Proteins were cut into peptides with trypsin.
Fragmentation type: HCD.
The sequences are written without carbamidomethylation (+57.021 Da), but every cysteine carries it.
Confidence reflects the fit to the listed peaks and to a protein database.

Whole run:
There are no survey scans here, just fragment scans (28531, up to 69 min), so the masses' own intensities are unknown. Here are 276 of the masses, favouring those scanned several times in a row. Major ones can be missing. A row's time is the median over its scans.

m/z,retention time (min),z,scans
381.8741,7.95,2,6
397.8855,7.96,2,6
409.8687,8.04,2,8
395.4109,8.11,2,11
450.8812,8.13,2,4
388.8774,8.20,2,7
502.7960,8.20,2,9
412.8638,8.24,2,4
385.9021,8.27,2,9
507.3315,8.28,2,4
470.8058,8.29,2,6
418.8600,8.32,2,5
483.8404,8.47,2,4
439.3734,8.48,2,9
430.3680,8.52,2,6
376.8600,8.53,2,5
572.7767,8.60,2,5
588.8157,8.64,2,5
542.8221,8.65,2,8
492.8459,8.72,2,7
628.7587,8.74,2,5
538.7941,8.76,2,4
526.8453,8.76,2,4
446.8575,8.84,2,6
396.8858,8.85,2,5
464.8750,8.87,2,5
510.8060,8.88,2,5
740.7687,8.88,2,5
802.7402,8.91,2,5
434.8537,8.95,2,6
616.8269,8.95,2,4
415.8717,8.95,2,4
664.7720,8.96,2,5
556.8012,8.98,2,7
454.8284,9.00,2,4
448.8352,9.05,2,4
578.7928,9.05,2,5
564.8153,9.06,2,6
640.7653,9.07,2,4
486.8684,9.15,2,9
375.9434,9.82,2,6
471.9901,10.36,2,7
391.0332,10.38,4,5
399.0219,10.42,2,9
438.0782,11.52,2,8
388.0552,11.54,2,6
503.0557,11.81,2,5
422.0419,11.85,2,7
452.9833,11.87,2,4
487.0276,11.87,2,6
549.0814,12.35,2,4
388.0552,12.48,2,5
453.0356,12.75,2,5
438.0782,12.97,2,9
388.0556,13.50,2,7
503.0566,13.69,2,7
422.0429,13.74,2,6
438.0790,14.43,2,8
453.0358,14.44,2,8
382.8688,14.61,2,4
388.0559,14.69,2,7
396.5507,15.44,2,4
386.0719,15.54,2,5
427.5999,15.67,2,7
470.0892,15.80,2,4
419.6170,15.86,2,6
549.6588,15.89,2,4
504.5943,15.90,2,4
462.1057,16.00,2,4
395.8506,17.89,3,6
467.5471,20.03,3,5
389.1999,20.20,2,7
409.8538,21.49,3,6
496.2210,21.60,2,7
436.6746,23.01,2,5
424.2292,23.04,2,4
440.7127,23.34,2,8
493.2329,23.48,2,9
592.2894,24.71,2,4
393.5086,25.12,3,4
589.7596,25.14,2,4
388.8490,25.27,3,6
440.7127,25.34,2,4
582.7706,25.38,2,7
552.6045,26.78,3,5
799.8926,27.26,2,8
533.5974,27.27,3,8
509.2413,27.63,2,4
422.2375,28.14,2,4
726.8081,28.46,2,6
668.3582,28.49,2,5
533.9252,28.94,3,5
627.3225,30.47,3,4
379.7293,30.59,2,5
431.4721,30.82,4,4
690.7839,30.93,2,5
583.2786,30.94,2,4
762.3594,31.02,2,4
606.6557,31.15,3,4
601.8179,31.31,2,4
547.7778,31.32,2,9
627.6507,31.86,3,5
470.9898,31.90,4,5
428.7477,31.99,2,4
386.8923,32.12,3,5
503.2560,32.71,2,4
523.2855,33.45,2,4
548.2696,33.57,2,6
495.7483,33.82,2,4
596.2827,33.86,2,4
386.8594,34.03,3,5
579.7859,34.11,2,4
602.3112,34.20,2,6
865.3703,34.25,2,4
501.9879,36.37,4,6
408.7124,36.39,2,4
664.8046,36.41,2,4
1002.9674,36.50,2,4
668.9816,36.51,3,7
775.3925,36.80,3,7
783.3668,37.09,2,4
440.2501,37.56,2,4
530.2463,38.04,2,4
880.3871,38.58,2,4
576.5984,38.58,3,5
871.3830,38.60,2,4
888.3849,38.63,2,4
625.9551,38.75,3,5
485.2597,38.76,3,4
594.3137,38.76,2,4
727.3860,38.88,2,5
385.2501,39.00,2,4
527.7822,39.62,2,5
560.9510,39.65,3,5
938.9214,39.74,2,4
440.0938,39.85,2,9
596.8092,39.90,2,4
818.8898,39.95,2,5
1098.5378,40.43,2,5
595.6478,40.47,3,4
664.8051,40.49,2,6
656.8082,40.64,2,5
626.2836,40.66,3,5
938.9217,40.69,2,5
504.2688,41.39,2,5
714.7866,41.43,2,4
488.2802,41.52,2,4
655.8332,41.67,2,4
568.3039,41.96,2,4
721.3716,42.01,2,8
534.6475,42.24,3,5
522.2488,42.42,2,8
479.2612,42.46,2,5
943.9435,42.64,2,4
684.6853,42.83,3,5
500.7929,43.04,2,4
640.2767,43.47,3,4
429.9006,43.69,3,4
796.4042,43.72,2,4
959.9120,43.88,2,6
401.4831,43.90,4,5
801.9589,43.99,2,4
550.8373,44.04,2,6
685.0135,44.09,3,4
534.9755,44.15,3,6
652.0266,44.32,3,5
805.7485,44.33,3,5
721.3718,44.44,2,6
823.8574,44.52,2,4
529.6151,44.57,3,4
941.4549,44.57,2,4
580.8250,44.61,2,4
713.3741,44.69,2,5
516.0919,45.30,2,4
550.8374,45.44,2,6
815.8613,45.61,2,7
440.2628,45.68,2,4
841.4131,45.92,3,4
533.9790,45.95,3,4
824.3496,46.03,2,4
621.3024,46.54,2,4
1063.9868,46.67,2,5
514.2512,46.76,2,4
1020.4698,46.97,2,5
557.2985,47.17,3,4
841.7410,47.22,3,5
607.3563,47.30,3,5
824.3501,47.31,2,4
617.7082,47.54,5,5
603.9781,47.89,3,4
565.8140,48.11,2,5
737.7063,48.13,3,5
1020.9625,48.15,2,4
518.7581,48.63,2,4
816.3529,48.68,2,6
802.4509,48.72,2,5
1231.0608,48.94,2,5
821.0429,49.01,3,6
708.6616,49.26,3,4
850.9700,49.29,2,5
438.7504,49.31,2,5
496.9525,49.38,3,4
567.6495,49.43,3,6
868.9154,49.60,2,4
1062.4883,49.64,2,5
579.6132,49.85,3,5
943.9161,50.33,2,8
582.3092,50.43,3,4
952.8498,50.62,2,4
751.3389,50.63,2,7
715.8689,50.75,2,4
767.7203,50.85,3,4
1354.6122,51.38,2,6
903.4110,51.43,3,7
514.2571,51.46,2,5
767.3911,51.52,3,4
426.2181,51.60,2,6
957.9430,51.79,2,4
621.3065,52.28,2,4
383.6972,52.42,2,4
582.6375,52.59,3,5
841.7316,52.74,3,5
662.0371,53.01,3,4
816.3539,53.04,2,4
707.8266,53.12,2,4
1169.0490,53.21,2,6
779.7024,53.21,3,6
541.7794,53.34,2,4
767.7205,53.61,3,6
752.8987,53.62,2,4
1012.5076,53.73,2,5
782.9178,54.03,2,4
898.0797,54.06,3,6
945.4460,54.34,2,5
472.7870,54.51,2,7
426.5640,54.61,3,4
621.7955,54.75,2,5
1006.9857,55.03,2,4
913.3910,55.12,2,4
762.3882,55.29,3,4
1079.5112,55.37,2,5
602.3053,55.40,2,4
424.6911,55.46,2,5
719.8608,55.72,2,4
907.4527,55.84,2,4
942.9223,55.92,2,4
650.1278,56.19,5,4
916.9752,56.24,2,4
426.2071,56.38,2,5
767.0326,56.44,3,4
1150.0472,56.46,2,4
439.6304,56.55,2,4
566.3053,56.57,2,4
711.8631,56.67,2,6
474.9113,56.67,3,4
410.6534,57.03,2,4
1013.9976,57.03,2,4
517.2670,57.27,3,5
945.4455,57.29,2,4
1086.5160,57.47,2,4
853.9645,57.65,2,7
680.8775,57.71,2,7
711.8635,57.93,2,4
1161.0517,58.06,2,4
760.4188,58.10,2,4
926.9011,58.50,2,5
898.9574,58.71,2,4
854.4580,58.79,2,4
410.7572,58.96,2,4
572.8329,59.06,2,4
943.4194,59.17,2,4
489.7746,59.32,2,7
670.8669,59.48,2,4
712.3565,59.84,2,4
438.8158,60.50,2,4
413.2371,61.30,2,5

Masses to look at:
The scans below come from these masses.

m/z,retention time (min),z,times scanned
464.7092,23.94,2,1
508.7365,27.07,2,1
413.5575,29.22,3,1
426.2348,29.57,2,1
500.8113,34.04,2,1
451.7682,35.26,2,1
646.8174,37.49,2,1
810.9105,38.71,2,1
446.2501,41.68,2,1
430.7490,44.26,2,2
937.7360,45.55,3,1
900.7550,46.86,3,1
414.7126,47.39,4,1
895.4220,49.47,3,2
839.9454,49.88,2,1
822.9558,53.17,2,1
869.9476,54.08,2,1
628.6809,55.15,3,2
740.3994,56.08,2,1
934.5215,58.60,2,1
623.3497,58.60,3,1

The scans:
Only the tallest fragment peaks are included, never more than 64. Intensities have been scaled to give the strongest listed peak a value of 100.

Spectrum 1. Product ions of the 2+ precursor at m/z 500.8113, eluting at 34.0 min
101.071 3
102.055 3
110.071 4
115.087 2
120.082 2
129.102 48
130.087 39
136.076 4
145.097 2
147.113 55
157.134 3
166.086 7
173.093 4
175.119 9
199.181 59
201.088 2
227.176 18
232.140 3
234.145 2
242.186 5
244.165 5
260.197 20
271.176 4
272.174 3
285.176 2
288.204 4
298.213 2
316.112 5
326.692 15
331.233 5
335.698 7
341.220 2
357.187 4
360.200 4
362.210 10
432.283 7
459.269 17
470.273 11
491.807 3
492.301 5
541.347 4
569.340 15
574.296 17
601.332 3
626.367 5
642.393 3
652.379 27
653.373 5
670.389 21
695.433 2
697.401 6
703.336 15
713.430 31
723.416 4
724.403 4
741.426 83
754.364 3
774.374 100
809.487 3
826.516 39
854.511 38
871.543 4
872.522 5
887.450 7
Best candidate: RAELVTALK
Match confidence: 0.99
Fragment assignments:
147.113: y1
260.197: y2
331.233: y3
432.283: y4
357.187: b3
470.273: b4
569.340: b5
285.176: b5²⁺
670.389: b6
335.698: b6²⁺
741.426: b7
854.511: b8
129.102: y1-H2O
130.087: y1-NH3
242.186: y2-H2O
652.379: b6-H2O
326.692: b6-H2O²⁺
723.416: b7-H2O
724.403: b7-NH3
362.210: b7-H2O²⁺
541.347: a5
642.393: a6
713.430: a7
826.516: a8
491.807: parent-H2O²⁺
492.301: parent-NH3²⁺
145.097: internal-TA-CO
173.093: internal-TA
201.088: internal-AE
102.055: immonium E
Further peaks fit a co-eluting peptide: LIAEDVQGR, charge 2, m/z 500.77; its peaks: y1 175.119, b2 227.176, y2 232.140, b3 298.213, y3 360.200, y4 459.269, y5 574.296, y6 703.336, y7 774.374

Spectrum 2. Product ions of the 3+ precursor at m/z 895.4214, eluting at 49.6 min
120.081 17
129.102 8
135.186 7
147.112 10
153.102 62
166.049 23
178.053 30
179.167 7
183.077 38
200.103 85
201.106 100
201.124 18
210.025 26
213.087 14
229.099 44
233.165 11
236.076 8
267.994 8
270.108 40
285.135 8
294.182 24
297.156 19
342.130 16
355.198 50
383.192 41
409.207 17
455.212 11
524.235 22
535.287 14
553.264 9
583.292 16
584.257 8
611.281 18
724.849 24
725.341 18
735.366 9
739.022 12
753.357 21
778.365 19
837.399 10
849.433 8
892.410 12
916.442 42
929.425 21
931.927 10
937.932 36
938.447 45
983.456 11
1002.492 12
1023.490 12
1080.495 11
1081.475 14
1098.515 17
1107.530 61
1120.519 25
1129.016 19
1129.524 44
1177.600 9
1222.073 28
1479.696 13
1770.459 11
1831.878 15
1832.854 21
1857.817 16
Best candidate: AQPMPDGLPEDIEDGKVNPR[Deamidated]DDFK
Match confidence: 0.90
Fragment assignments:
147.112: y1
294.182: y2
409.207: y3
524.235: y4
778.365: y6
892.410: y7
937.932: y16²⁺
1080.495: y19²⁺
1129.016: y20²⁺
200.103: b2
297.156: b3
1002.492: b19²⁺
129.102: y1-H2O
1857.817: y16-NH3
929.425: y16-NH3²⁺
1120.519: y20-NH3²⁺
183.077: b2-NH3
1129.524: b21-H2O²⁺
270.108: internal-PDG
342.130: internal-PED
383.192: internal-PDGL
455.212: internal-LPED
584.257: internal-PEDIE
611.281: internal-PMPDGL
120.081: immonium F

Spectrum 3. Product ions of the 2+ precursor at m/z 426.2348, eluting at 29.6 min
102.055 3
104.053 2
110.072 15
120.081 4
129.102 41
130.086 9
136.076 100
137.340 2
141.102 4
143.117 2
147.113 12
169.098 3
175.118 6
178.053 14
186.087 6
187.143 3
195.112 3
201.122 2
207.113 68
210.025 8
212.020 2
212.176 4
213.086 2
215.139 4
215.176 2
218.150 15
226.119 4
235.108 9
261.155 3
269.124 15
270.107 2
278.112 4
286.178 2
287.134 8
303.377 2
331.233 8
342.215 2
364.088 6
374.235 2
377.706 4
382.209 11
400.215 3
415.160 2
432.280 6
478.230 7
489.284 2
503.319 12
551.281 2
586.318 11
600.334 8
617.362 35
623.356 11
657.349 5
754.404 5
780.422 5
Best candidate: AYNATIAK
Match confidence: 0.99
Fragment assignments:
147.113: y1
218.150: y2
331.233: y3
432.280: y4
503.319: y5
617.362: y6
780.422: y7
235.108: b2
129.102: y1-H2O
130.086: y1-NH3
201.122: y2-NH3
600.334: y6-NH3
207.113: a2
186.087: internal-NA
187.143: internal-TI-CO
215.139: internal-TI
269.124: internal-NAT-H2O
278.112: internal-YN
286.178: internal-ATI
287.134: internal-NAT
136.076: immonium Y

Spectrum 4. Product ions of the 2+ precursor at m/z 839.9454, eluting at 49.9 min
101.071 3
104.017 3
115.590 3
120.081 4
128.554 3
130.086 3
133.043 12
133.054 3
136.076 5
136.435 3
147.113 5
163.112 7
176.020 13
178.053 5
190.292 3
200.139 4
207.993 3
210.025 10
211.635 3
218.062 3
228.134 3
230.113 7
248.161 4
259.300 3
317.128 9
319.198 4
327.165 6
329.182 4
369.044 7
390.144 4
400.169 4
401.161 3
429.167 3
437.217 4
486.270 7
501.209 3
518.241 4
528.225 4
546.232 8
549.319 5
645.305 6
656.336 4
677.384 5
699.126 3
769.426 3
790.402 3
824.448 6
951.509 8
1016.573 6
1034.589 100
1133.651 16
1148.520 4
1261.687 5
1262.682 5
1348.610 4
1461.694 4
Best candidate: VGCTQVPLFQSTLTK
Match confidence: 0.99
Fragment assignments:
147.113: y1
248.161: y2
549.319: y5
677.384: y6
824.448: y7
1034.589: y9
1133.651: y10
790.402: y14²⁺
317.128: b3
546.232: b5
645.305: b6
130.086: y1-NH3
1016.573: y9-H2O
400.169: b4-H2O
528.225: b5-H2O
518.241: a5
200.139: internal-QV-CO
218.062: internal-GC
228.134: internal-QV
230.113: internal-TQ
329.182: internal-TQV
390.144: internal-CTQ
486.270: internal-PLFQ
101.071: immonium Q
120.081: immonium F
133.043: immonium C(cam)

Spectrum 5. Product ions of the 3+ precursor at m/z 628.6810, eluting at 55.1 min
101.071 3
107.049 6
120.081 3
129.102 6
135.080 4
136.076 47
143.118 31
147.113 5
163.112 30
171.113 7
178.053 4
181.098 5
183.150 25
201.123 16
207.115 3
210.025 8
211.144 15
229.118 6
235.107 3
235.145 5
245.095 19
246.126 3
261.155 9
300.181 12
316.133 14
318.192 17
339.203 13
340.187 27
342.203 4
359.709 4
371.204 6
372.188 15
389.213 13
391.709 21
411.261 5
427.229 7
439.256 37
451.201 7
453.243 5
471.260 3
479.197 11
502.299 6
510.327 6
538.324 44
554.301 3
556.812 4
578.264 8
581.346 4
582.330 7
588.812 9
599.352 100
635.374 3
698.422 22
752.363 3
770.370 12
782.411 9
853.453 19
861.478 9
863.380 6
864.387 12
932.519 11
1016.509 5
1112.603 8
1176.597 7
Best candidate: GIPIEVVPM[Oxidation]AYVPIQNK
Match confidence: 0.99
Fragment assignments:
147.113: y1
261.155: y2
389.213: y3
502.299: y4
599.352: y5
300.181: y5²⁺
698.422: y6
861.478: y7
932.519: y8
1176.597: y10
588.812: y10²⁺
171.113: b2
129.102: y1-H2O
371.204: y3-H2O
372.188: y3-NH3
582.330: y5-NH3
1112.603: y10-CH4SO
556.812: y10-CH4SO²⁺
143.118: a2
316.133: internal-PM[Oxidation]A
339.203: internal-PIQ
340.187: internal-PIE
342.203: internal-IEV
439.256: internal-PIEV
453.243: internal-PIQN
479.197: internal-PM[Oxidation]AY
538.324: internal-PIEVV
578.264: internal-PM[Oxidation]AYV
635.374: internal-PIEVVP
101.071: immonium Q
136.076: immonium Y

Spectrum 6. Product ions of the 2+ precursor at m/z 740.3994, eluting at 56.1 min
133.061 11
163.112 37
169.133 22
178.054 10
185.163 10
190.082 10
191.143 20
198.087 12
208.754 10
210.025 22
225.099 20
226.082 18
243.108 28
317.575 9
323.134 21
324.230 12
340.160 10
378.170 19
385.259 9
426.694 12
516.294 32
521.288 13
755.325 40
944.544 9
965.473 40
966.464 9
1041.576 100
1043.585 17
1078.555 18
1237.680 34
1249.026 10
Best candidate: QNPVPSLLDMPIR
Match confidence: 0.90
Fragment assignments:
385.259: y3
516.294: y4
1041.576: y9
521.288: y9²⁺
1237.680: y11
243.108: b2
340.160: b3
225.099: b2-H2O
226.082: b2-NH3
323.134: b3-NH3

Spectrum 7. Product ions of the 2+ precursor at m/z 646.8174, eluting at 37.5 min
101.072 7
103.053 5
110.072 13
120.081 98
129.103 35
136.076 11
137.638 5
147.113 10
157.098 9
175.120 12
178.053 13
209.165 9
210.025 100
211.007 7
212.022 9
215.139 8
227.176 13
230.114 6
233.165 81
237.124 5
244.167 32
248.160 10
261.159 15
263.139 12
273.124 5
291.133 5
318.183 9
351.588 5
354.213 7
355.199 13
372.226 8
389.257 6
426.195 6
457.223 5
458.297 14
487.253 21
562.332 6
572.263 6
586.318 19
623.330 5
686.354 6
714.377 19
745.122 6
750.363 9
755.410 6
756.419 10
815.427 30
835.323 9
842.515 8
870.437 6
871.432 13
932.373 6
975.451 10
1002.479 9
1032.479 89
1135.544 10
Best candidate: FLGCTQVDQPK
Match confidence: 0.99
Fragment assignments:
147.113: y1
244.167: y2
372.226: y3
487.253: y4
586.318: y5
714.377: y6
815.427: y7
975.451: y8
1032.479: y9
261.159: b2
318.183: b3
129.103: y1-H2O
354.213: y3-H2O
355.199: y3-NH3
233.165: a2
230.114: internal-TQ
101.072: immonium Q
120.081: immonium F

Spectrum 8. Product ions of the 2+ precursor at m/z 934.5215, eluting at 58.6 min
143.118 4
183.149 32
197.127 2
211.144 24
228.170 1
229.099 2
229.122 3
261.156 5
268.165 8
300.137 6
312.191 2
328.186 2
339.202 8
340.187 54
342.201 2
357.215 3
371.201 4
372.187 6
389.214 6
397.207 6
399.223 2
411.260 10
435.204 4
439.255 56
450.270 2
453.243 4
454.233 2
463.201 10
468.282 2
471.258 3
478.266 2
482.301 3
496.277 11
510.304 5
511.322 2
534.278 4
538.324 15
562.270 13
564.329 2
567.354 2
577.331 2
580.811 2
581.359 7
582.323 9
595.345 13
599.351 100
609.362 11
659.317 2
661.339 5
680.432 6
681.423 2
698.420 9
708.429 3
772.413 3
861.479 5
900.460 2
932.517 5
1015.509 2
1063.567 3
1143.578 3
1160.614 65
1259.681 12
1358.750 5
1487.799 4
Compared with scan 5, this peptide measures about 15.99 Da lighter. Recurring here: scan 5's y2, y3, y5, y6, y7 and y8. Shifted by that mass, divided by the ion's charge: scan 5's y10 to 1160.614, y10²⁺ to 580.811.
Best candidate: GIPIEVVPMAYVPIQNK
Match confidence: 0.99
Fragment assignments:
261.156: y2
389.214: y3
599.351: y5
698.420: y6
861.479: y7
932.517: y8
1063.567: y9
1160.614: y10
580.811: y10²⁺
1259.681: y11
1358.750: y12
1487.799: y13
268.165: b3
609.362: b6
708.429: b7
371.201: y3-H2O
372.187: y3-NH3
582.323: y5-NH3
1143.578: y10-NH3
143.118: a2
680.432: a7
183.149: internal-IP-CO
197.127: internal-VP
211.144: internal-IP
229.099: internal-PM
300.137: internal-PMA
328.186: internal-EVV
339.202: internal-PIQ
340.187: internal-PIE
342.201: internal-IEV
439.255: internal-PIEV
453.243: internal-PIQN
463.201: internal-PMAY
538.324: internal-PIEVV
562.270: internal-PMAYV
659.317: internal-PMAYVP

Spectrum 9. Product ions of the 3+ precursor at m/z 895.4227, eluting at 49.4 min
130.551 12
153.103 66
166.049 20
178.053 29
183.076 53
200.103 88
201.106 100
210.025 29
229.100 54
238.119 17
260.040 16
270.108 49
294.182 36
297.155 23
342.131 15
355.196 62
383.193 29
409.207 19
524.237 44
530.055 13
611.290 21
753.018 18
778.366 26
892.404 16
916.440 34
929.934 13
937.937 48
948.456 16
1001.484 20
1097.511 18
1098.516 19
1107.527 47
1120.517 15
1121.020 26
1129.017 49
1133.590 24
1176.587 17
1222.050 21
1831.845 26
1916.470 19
Best candidate: AQPMPDGLPEDIEDGKVNPR[Deamidated]DDFK
Match confidence: 0.40
Fragment assignments:
294.182: y2
409.207: y3
524.237: y4
778.366: y6
892.404: y7
1176.587: y10
937.937: y16²⁺
1129.017: y20²⁺
200.103: b2
297.155: b3
1120.517: y20-NH3²⁺
183.076: b2-NH3
270.108: internal-PDG
383.193: internal-PDGL
1121.020: y20-NH3²⁺ 13C

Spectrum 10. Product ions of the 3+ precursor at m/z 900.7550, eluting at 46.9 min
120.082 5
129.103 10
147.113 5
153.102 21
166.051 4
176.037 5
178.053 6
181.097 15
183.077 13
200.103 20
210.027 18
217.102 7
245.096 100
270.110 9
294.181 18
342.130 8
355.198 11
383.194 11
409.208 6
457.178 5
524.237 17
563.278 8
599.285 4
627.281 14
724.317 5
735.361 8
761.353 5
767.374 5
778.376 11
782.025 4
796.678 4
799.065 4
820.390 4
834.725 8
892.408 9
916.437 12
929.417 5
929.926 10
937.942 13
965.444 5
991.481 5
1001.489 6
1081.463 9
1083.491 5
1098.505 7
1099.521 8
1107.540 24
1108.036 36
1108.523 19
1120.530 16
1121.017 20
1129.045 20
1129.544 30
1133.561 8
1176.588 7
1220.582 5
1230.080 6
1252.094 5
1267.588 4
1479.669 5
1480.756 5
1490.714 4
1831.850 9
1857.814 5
Relative to scan 2, the neutral mass is about 16.00 Da heavier. The peaks in common include scan 2's b2, y1, y2, y3, y4, y6, y7 and y16²⁺.
Best candidate: AQPM[Oxidation]PDGLPEDIEDGKVNPR[Deamidated]DDFK
Match confidence: 0.90
Fragment assignments:
147.113: y1
294.181: y2
409.208: y3
524.237: y4
778.376: y6
892.408: y7
991.481: y8
1176.588: y10
767.374: y13²⁺
937.942: y16²⁺
1129.045: y20²⁺
200.103: b2
129.103: y1-H2O
761.353: y6-NH3
1857.814: y16-NH3
929.417: y16-NH3²⁺
1120.530: y20-NH3²⁺
183.077: b2-NH3
270.110: internal-PDG
342.130: internal-PED
383.194: internal-PDGL
457.178: internal-PM[Oxidation]PD
627.281: internal-PM[Oxidation]PDGL
120.082: immonium F
929.926: y16-NH3²⁺ 13C
1129.544: y20²⁺ 13C

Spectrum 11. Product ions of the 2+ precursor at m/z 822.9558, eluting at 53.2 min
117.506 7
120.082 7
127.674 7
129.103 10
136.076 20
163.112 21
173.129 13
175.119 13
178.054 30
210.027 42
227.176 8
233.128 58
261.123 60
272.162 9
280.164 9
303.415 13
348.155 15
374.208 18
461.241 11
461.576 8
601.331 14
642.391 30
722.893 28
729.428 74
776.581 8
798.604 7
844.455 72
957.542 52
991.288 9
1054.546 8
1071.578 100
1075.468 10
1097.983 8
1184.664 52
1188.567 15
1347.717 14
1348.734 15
Best candidate: LSPYLNLDSPSAIVR
Match confidence: 0.90
Fragment assignments:
175.119: y1
642.391: y6
729.428: y7
844.455: y8
957.542: y9
1071.578: y10
1184.664: y11
1347.717: y12
722.893: y13²⁺
461.241: b4
1054.546: y10-NH3
280.164: b3-H2O
173.129: a2
233.128: internal-PY-CO
261.123: internal-PY
272.162: internal-SAI
348.155: internal-SPY
374.208: internal-PYL
601.331: internal-PYLNL
136.076: immonium Y

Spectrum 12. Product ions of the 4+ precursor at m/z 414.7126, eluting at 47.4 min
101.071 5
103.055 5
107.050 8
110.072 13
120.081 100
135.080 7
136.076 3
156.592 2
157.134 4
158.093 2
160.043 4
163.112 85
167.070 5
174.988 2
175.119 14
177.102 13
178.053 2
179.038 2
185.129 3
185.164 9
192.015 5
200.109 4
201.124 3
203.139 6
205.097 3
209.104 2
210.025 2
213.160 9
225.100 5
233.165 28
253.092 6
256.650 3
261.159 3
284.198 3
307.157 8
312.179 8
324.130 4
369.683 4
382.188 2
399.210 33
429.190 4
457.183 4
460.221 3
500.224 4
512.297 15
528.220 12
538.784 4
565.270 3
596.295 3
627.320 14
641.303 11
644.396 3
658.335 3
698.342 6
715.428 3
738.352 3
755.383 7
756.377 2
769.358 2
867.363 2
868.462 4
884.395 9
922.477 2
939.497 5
Best candidate: FIGFDHALQDLSHR
Match confidence: 0.99
Fragment assignments:
175.119: y1
312.179: y2
156.592: y2²⁺
399.210: y3
200.109: y3²⁺
512.297: y4
256.650: y4²⁺
627.320: y5
755.383: y6
868.462: y7
939.497: y8
538.784: y9²⁺
596.295: y10²⁺
698.342: y12²⁺
261.159: b2
158.093: y1-NH3
382.188: y3-NH3
738.352: y6-NH3
369.683: y6-NH3²⁺
922.477: y8-NH3
233.165: a2
157.134: internal-AL-CO
177.102: internal-GF-CO
185.129: internal-AL
201.124: internal-LS
205.097: internal-GF
209.104: internal-HA
225.100: internal-SH
253.092: internal-DH
324.130: internal-DHA
457.183: internal-GFDH
101.071: immonium Q
110.072: immonium H
120.081: immonium F

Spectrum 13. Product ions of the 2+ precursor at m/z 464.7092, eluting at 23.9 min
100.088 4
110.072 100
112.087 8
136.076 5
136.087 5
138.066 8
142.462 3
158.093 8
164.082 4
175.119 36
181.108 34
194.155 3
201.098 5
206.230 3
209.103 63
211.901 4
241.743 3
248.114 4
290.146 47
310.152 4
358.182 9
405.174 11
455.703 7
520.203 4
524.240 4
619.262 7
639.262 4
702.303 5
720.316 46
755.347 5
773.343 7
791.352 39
Best candidate: HATVDDDR
Match confidence: 0.99
Fragment assignments:
175.119: y1
290.146: y2
405.174: y3
520.203: y4
619.262: y5
720.316: y6
791.352: y7
209.103: b2
310.152: b3
524.240: b5
639.262: b6
158.093: y1-NH3
702.303: y6-H2O
773.343: y7-H2O
181.108: a2
455.703: parent-H2O²⁺
110.072: immonium H
112.087: immonium R-NH3

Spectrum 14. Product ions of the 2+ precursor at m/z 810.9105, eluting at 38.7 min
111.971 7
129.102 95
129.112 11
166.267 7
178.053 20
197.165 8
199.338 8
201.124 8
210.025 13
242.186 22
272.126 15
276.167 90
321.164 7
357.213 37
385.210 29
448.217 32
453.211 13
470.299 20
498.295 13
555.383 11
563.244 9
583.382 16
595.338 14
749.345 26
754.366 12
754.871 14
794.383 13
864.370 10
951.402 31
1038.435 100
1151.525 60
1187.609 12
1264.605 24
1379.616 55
Best candidate: IKDLLSSDSVDGDTR
Match confidence: 0.99
Fragment assignments:
276.167: y2
448.217: y4
563.244: y5
749.345: y7
864.370: y8
951.402: y9
1038.435: y10
1151.525: y11
1264.605: y12
754.366: y14²⁺
242.186: b2
357.213: b3
470.299: b4
583.382: b5
555.383: a5
201.124: internal-LS
272.126: internal-VDG
754.871: y14²⁺ 13C

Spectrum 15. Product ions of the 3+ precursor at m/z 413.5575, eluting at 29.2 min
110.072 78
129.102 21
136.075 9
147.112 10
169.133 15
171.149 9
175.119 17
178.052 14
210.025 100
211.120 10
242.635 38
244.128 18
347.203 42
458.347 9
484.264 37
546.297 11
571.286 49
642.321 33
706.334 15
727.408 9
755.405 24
Best candidate: ARVEDALHATR
Match confidence: 0.90
Fragment assignments:
175.119: y1
347.203: y3
484.264: y4
242.635: y4²⁺
571.286: b5
642.321: b6
755.405: b7
211.120: b2-NH3
727.408: a7
110.072: immonium H

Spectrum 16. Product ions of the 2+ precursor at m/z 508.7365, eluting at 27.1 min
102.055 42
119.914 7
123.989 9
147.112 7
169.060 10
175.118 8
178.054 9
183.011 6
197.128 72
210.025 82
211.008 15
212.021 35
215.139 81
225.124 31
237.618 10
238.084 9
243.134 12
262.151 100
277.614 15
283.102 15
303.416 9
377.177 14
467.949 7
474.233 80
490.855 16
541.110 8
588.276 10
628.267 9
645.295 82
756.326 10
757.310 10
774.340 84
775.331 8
Best candidate: ELEGNPDSR
Match confidence: 0.99
Fragment assignments:
175.118: y1
262.151: y2
377.177: y3
474.233: y4
237.618: y4²⁺
588.276: y5
645.295: y6
774.340: y7
243.134: b2
628.267: y6-NH3
756.326: y7-H2O
757.310: y7-NH3
225.124: b2-H2O
102.055: a1
215.139: a2

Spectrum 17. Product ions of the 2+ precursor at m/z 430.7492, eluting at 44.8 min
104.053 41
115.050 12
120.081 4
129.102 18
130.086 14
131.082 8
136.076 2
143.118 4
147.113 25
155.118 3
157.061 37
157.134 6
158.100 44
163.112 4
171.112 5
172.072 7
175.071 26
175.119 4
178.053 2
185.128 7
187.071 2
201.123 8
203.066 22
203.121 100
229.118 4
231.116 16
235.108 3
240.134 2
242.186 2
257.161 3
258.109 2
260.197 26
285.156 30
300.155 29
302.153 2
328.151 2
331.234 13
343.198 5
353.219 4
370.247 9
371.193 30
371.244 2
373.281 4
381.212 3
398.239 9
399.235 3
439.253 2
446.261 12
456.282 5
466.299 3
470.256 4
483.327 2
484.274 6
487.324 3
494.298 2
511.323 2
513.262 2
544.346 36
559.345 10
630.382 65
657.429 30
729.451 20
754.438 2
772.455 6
Best candidate: MVALDALK
Match confidence: 0.99
Fragment assignments:
147.113: y1
260.197: y2
331.234: y3
446.261: y4
559.345: y5
630.382: y6
729.451: y7
231.116: b2
302.153: b3
129.102: y1-H2O
130.086: y1-NH3
242.186: y2-H2O
203.121: a2
143.118: internal-VA-CO
157.134: internal-AL-CO
171.112: internal-VA
185.128: internal-AL
187.071: internal-DA
201.123: internal-LD-CO
229.118: internal-LD
300.155: internal-ALD
371.193: internal-ALDA
104.053: immonium M

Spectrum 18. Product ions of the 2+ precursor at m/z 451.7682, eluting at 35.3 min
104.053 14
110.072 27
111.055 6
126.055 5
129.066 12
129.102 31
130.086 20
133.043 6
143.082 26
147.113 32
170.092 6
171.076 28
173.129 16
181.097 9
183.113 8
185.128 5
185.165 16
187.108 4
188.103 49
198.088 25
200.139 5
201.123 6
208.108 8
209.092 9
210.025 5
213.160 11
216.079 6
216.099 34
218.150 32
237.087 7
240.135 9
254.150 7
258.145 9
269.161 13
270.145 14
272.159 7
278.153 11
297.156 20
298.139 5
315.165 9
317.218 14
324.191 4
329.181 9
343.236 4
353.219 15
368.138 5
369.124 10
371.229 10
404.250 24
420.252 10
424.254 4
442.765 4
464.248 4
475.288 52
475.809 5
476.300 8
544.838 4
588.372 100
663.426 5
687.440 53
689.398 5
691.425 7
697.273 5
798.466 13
Best candidate: NTVLASVAK
Match confidence: 0.99
Fragment assignments:
147.113: y1
218.150: y2
317.218: y3
404.250: y4
475.288: y5
588.372: y6
687.440: y7
216.099: b2
315.165: b3
129.102: y1-H2O
130.086: y1-NH3
200.139: y2-H2O
201.123: y2-NH3
198.088: b2-H2O
297.156: b3-H2O
298.139: b3-NH3
188.103: a2
442.765: parent-H2O²⁺
185.128: internal-LA
185.165: internal-VL-CO
187.108: internal-SV
213.160: internal-VL
240.135: internal-ASV-H2O
254.150: internal-LAS-H2O
258.145: internal-ASV
272.159: internal-LAS
329.181: internal-ASVA
371.229: internal-VLAS

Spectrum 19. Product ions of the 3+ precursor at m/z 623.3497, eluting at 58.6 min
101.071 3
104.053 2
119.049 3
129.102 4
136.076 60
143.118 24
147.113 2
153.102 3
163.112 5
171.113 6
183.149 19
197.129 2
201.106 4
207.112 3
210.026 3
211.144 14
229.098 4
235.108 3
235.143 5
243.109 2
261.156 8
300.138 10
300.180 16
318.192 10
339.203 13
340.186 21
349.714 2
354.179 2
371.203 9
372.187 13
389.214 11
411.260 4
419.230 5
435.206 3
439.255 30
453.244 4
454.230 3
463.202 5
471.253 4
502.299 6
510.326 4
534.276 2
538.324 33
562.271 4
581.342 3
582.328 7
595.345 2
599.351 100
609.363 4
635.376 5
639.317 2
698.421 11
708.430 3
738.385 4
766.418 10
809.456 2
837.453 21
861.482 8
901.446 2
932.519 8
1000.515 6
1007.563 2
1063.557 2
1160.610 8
The same neutral mass as scan 8, at another charge and at about the same time. Recurring here: scan 8's y2, y3, y5, y6, y7, y8, y9 and y10.
Best candidate: GIPIEVVPMAYVPIQNK
Match confidence: 0.99
Fragment assignments:
147.113: y1
261.156: y2
389.214: y3
502.299: y4
599.351: y5
300.180: y5²⁺
698.421: y6
349.714: y6²⁺
861.482: y7
932.519: y8
1063.557: y9
1160.610: y10
171.113: b2
609.363: b6
708.430: b7
1007.563: b10
129.102: y1-H2O
371.203: y3-H2O
372.187: y3-NH3
582.328: y5-NH3
153.102: b2-H2O
143.118: a2
183.149: internal-IP-CO
197.129: internal-VP
207.112: internal-AY-CO
211.144: internal-IP
235.108: internal-AY
243.109: internal-QN
300.138: internal-PMA
339.203: internal-PIQ
340.186: internal-PIE
439.255: internal-PIEV
453.244: internal-PIQN
463.202: internal-PMAY
538.324: internal-PIEVV
562.271: internal-PMAYV
635.376: internal-PIEVVP
101.071: immonium Q
104.053: immonium M
136.076: immonium Y

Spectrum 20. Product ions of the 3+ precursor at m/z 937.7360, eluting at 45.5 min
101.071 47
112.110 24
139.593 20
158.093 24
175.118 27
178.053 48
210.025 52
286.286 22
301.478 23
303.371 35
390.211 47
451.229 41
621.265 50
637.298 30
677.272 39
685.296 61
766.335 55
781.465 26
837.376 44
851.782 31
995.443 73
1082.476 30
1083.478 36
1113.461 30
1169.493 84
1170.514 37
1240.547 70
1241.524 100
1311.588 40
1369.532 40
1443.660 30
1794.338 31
Best candidate: FAEEHPECLQQMAASSGTAEADFER
Match confidence: 0.99
Fragment assignments:
175.118: y1
451.229: y3
637.298: y5
766.335: y6
837.376: y7
995.443: y9
1082.476: y10
1169.493: y11
1240.547: y12
1311.588: y13
1113.461: b9
1241.524: b10
621.265: b10²⁺
685.296: b11²⁺
158.093: y1-NH3
101.071: immonium Q
1083.478: y10 13C

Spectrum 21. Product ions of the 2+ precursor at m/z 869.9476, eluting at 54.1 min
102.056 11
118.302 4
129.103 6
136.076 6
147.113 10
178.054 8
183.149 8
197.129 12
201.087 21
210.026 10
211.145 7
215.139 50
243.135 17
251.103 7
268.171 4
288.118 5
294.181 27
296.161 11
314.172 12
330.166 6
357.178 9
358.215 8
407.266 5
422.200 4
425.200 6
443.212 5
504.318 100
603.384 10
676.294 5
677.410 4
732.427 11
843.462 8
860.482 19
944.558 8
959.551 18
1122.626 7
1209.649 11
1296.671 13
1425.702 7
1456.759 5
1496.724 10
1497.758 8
Best candidate: EIAESSYVQEVPIFK
Match confidence: 0.99
Fragment assignments:
147.113: y1
294.181: y2
407.266: y3
504.318: y4
603.384: y5
732.427: y6
860.482: y7
959.551: y8
1122.626: y9
1209.649: y10
1296.671: y11
1425.702: y12
243.135: b2
314.172: b3
443.212: b4
129.103: y1-H2O
843.462: y7-NH3
296.161: b3-H2O
425.200: b4-H2O
102.056: a1
215.139: a2
183.149: internal-PI-CO
197.129: internal-VP
201.087: internal-AE
211.145: internal-PI
251.103: internal-SY
288.118: internal-AES
357.178: internal-VQE
136.076: immonium Y

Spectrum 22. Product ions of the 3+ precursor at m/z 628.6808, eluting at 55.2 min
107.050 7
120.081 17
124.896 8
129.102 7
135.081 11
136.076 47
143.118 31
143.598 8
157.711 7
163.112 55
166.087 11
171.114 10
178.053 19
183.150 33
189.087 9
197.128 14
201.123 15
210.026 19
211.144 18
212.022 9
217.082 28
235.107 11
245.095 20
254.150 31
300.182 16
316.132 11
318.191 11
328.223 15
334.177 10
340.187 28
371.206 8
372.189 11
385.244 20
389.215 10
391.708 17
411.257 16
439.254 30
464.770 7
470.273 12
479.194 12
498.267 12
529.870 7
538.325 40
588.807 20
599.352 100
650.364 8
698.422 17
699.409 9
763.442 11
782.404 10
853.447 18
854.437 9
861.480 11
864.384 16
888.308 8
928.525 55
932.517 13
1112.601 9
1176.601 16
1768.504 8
The same precursor as scan 5 and at about the same time. The peaks in common include scan 5's y3, y5, y5²⁺, y6, y7, y8, y10 and y10²⁺.
Best candidate: GIPIEVVPM[Oxidation]AYVPIQNK
Match confidence: 0.90
Fragment assignments:
389.215: y3
599.352: y5
300.182: y5²⁺
698.422: y6
861.480: y7
932.517: y8
1176.601: y10
588.807: y10²⁺
171.114: b2
129.102: y1-H2O
371.206: y3-H2O
372.189: y3-NH3
143.118: a2
316.132: internal-PM[Oxidation]A
334.177: internal-AYV
340.187: internal-PIE
439.254: internal-PIEV
479.194: internal-PM[Oxidation]AY
538.325: internal-PIEVV
136.076: immonium Y

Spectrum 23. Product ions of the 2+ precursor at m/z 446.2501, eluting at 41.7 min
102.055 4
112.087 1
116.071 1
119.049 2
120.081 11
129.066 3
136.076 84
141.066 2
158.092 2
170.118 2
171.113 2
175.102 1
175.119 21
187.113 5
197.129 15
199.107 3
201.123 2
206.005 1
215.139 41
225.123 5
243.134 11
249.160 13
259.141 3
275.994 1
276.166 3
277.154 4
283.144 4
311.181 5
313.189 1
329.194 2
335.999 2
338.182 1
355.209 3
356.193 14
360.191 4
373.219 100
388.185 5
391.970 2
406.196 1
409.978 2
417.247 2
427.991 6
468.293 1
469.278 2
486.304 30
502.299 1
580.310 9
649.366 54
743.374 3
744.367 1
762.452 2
Best candidate: ELYLPTR
Match confidence: 0.99
Fragment assignments:
175.119: y1
276.166: y2
373.219: y3
486.304: y4
649.366: y5
762.452: y6
243.134: b2
406.196: b3
158.092: y1-NH3
259.141: y2-NH3
355.209: y3-H2O
356.193: y3-NH3
468.293: y4-H2O
469.278: y4-NH3
225.123: b2-H2O
388.185: b3-H2O
102.055: a1
215.139: a2
171.113: internal-PT-CO
199.107: internal-PT
249.160: internal-LY-CO
277.154: internal-LY
112.087: immonium R-NH3
136.076: immonium Y

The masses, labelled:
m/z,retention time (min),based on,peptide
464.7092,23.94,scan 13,HATVDDDR
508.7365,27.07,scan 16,ELEGNPDSR
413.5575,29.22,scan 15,ARVEDALHATR
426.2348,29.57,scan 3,AYNATIAK
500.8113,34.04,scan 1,RAELVTALK
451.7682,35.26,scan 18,NTVLASVAK
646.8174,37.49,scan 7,FLGCTQVDQPK
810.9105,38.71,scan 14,IKDLLSSDSVDGDTR
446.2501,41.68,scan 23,ELYLPTR
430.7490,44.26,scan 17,MVALDALK
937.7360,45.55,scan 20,FAEEHPECLQQMAASSGTAEADFER
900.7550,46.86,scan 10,AQPM[Oxidation]PDGLPEDIEDGKVNPR[Deamidated]DDFK
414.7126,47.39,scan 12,FIGFDHALQDLSHR
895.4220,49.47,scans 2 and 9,AQPMPDGLPEDIEDGKVNPR[Deamidated]DDFK
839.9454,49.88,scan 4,VGCTQVPLFQSTLTK
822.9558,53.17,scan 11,LSPYLNLDSPSAIVR
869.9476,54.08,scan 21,EIAESSYVQEVPIFK
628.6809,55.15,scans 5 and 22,GIPIEVVPM[Oxidation]AYVPIQNK
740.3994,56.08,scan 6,QNPVPSLLDMPIR
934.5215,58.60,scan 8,GIPIEVVPMAYVPIQNK
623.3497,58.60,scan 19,GIPIEVVPMAYVPIQNK